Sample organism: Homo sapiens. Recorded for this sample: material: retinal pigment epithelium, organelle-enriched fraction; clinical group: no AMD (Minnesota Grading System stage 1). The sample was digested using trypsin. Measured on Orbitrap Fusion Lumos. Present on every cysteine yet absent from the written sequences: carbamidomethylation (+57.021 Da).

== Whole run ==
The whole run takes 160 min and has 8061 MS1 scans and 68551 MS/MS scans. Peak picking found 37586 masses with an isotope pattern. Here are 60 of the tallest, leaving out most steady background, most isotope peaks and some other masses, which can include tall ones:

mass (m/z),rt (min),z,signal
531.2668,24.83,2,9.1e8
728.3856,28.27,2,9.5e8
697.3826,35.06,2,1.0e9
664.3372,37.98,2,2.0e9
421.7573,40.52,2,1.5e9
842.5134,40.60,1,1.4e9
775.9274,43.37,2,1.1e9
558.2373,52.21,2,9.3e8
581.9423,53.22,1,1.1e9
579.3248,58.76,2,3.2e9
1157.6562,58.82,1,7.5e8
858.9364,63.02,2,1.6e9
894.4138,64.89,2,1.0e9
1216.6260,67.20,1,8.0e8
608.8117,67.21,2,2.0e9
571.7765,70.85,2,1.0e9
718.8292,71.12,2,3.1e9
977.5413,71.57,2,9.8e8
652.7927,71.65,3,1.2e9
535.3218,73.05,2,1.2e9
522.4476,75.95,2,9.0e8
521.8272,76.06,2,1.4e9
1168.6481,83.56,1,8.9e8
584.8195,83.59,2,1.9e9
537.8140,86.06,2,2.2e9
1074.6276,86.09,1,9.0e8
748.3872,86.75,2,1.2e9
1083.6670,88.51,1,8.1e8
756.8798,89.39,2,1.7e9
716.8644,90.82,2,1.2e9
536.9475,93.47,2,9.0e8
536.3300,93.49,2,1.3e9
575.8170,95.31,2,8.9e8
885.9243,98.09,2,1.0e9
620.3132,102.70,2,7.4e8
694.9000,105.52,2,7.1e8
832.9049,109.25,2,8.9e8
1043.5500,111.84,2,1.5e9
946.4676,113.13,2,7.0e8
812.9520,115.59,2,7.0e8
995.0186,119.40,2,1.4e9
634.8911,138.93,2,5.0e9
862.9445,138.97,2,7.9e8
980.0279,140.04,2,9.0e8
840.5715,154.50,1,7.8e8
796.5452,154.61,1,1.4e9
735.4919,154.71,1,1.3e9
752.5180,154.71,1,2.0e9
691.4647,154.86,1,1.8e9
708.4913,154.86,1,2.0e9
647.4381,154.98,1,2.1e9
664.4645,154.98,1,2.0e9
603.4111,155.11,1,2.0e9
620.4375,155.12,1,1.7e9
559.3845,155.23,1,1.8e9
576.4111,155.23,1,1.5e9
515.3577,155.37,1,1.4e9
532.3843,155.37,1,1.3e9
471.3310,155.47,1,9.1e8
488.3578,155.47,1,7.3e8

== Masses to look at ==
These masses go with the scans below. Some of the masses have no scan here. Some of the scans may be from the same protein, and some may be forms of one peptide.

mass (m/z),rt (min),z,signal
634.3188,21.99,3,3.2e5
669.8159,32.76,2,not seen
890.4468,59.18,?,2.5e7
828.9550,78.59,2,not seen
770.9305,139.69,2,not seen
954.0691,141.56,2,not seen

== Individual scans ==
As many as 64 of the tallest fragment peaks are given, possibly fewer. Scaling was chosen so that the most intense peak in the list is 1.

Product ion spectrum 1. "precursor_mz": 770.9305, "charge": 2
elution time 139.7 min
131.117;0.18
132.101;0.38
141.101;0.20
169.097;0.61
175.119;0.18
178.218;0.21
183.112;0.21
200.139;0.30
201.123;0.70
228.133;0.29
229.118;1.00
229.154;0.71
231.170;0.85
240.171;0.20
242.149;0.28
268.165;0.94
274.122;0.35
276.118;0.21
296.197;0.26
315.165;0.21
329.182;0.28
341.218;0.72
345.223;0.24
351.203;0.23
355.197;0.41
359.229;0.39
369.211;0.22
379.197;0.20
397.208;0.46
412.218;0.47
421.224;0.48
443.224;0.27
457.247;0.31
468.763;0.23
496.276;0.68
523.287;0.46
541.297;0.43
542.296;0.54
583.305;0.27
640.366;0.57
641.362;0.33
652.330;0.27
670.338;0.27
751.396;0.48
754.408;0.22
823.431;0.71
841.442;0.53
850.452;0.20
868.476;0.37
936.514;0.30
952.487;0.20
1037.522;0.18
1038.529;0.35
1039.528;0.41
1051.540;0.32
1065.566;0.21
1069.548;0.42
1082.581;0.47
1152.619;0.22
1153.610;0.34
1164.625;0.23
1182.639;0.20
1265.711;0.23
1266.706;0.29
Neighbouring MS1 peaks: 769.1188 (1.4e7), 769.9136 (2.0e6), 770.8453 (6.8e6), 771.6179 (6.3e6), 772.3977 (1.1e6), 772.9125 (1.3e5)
Top hit: VEPAVSSVVNSIQVL
Certainty: confident
Not ruled out: -
Source protein: Ribosome-binding protein 1 (RRBP1, Q9P2E9)
What each peak is: 132.101 -> y1 | 201.123 -> a2 | 229.118 -> b2 | 231.170 -> y2 | 268.165 -> int PAV | 315.165 -> int NSI | 329.182 -> int SIQ | 341.218 -> y3-18 | 355.197 -> int PAVS | 359.229 -> y3 | 369.211 -> a4 | 379.197 -> b4-18 | 397.208 -> b4 | 443.224 -> int NSIQ | 496.276 -> b5 | 541.297 -> int PAVSSV | 583.305 -> b6 | 652.330 -> b7-18 | 670.338 -> b7 | 751.396 -> b8-18 | 868.476 -> b9 | 1051.540 -> b11-18 | 1069.548 -> b11 | 1164.625 -> b12-18 | 1182.639 -> b12

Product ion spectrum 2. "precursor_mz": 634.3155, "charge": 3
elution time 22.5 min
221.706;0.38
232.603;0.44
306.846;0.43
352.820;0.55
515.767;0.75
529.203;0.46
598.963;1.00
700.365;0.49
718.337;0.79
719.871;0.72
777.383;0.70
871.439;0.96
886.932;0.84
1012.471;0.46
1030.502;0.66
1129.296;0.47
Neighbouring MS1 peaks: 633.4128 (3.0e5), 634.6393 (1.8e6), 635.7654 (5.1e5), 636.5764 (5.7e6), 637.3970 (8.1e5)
Top hit: KSQENLGNPSKNEDNVK
Certainty: fairly confident
Not ruled out: -
Source protein: Protein FAM234A (FAM234A, Q9H0X4)
What each peak is: 515.767 -> y9^2+ | 700.365 -> b6 | 718.337 -> y6 | 871.439 -> b8 | 886.932 -> y16^2+ | 1030.502 -> y9

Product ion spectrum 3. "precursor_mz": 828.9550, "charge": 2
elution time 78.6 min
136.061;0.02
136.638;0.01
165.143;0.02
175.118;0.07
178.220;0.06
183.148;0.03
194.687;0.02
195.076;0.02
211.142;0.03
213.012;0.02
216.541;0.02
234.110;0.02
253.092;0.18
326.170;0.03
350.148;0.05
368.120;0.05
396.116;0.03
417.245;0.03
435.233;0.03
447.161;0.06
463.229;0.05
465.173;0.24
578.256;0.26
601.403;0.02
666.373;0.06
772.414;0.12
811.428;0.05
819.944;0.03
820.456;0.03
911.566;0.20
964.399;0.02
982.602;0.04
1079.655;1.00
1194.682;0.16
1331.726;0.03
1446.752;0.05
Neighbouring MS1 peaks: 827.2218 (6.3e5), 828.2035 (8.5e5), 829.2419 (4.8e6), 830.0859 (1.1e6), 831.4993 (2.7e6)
Top hit: IPDHDPAPNVTVLLR
Certainty: confident
Not ruled out: -
Source protein: Ribosome-binding protein 1 (RRBP1, Q9P2E9)
What each peak is: 175.118 -> y1 | 183.148 -> a2 | 211.142 -> b2 | 253.092 -> int DH | 326.170 -> b3 | 350.148 -> int PDH | 368.120 -> int DHD | 435.233 -> a4 | 463.229 -> b4 | 465.173 -> int PDHD | 578.256 -> b5 | 601.403 -> y5 | 666.373 -> y12^2+ | 772.414 -> y14^2+ | 819.944 -> prec-18^2+ | 911.566 -> y8 | 982.602 -> y9 | 1079.655 -> y10 | 1194.682 -> y11

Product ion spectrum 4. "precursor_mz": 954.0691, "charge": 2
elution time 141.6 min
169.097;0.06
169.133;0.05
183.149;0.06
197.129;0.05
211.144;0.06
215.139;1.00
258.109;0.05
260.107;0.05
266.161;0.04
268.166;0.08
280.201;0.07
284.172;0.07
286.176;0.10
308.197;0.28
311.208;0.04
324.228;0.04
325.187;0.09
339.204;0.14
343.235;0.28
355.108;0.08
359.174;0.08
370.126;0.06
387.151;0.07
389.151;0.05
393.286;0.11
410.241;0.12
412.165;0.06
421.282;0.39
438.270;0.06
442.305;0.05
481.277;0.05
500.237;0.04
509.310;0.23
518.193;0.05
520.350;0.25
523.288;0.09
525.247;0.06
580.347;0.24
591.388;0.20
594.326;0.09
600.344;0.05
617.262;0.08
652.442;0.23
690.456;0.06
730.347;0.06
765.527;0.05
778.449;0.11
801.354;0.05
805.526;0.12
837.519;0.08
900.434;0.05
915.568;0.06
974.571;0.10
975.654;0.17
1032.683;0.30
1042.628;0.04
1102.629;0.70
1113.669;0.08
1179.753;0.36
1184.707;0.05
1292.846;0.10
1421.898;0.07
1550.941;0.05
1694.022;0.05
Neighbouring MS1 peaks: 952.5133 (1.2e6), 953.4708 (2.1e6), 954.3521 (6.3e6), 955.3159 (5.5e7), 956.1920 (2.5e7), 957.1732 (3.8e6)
Top hit: APAVAVAPTPVQPPIIVAPV
Certainty: confident
Not ruled out: -
Source protein: Ribosome-binding protein 1 (RRBP1, Q9P2E9)
What each peak is: 169.097 -> b2 | 197.129 -> y2-18 | 215.139 -> y2 | 268.166 -> y3-18 | 286.176 -> y3 | 308.197 -> int PPI | 311.208 -> a4 | 324.228 -> int PII | 325.187 -> int PVQ | 339.204 -> b4 | 410.241 -> b5 | 421.282 -> int PPII | 438.270 -> int PAVAV | 509.310 -> b6 | 520.350 -> int PPIIV | 523.288 -> int PTPVQ | 580.347 -> b7 | 591.388 -> int PPIIVA | 778.449 -> b9 | 805.526 -> y8 | 974.571 -> b11 | 1102.629 -> b12 | 1550.941 -> y16-18

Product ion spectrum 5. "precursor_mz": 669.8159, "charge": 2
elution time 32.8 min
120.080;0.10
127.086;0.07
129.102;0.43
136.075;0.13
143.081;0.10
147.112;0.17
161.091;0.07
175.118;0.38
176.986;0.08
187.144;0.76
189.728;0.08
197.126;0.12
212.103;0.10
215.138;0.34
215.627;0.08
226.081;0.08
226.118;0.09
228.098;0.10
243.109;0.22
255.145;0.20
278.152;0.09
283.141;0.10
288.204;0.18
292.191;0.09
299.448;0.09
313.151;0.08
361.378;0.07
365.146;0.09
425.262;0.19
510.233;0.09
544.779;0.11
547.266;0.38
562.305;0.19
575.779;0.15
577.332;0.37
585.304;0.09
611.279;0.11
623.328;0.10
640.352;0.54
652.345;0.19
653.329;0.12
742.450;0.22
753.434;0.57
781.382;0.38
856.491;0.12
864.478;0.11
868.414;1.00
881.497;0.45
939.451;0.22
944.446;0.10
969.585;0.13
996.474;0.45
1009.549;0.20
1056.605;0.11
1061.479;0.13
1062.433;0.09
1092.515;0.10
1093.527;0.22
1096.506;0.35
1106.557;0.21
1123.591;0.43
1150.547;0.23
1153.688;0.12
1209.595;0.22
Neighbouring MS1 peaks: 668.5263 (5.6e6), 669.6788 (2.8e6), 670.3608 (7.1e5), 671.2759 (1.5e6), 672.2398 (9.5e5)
Top hit: STGPGASLGTGYDR
Certainty: confident
Not ruled out: -
Source protein: Claudin-3 (CLDN3, O15551)
What each peak is: 136.075 -> imm. Y | 161.091 -> a2 | 175.118 -> y1 | 212.103 -> int GPG | 226.118 -> int PGA | 228.098 -> b3-18 | 283.141 -> int GPGA | 313.151 -> int TGPG | 510.233 -> y4 | 547.266 -> y11^2+ | 575.779 -> y12^2+ | 611.279 -> y5 | 653.329 -> b8-18 | 781.382 -> y7 | 868.414 -> y8 | 939.451 -> y9 | 996.474 -> y10 | 1093.527 -> y11 | 1150.547 -> y12

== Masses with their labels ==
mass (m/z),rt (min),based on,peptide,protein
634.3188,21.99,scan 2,KSQENLGNPSKNEDNVK,FAM234A
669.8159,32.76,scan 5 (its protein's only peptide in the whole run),STGPGASLGTGYDR,CLDN3 (rests on one peptide)
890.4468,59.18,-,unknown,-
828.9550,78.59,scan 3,IPDHDPAPNVTVLLR,RRBP1
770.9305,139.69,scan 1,VEPAVSSVVNSIQVL,RRBP1
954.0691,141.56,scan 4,APAVAVAPTPVQPPIIVAPV,RRBP1

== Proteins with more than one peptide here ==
- Scans 1, 3 and 4: 3 peptides of Ribosome-binding protein 1 (RRBP1, Q9P2E9). These scans cover residues 83-97, 102-121 and 149-163 of its 1410 residues.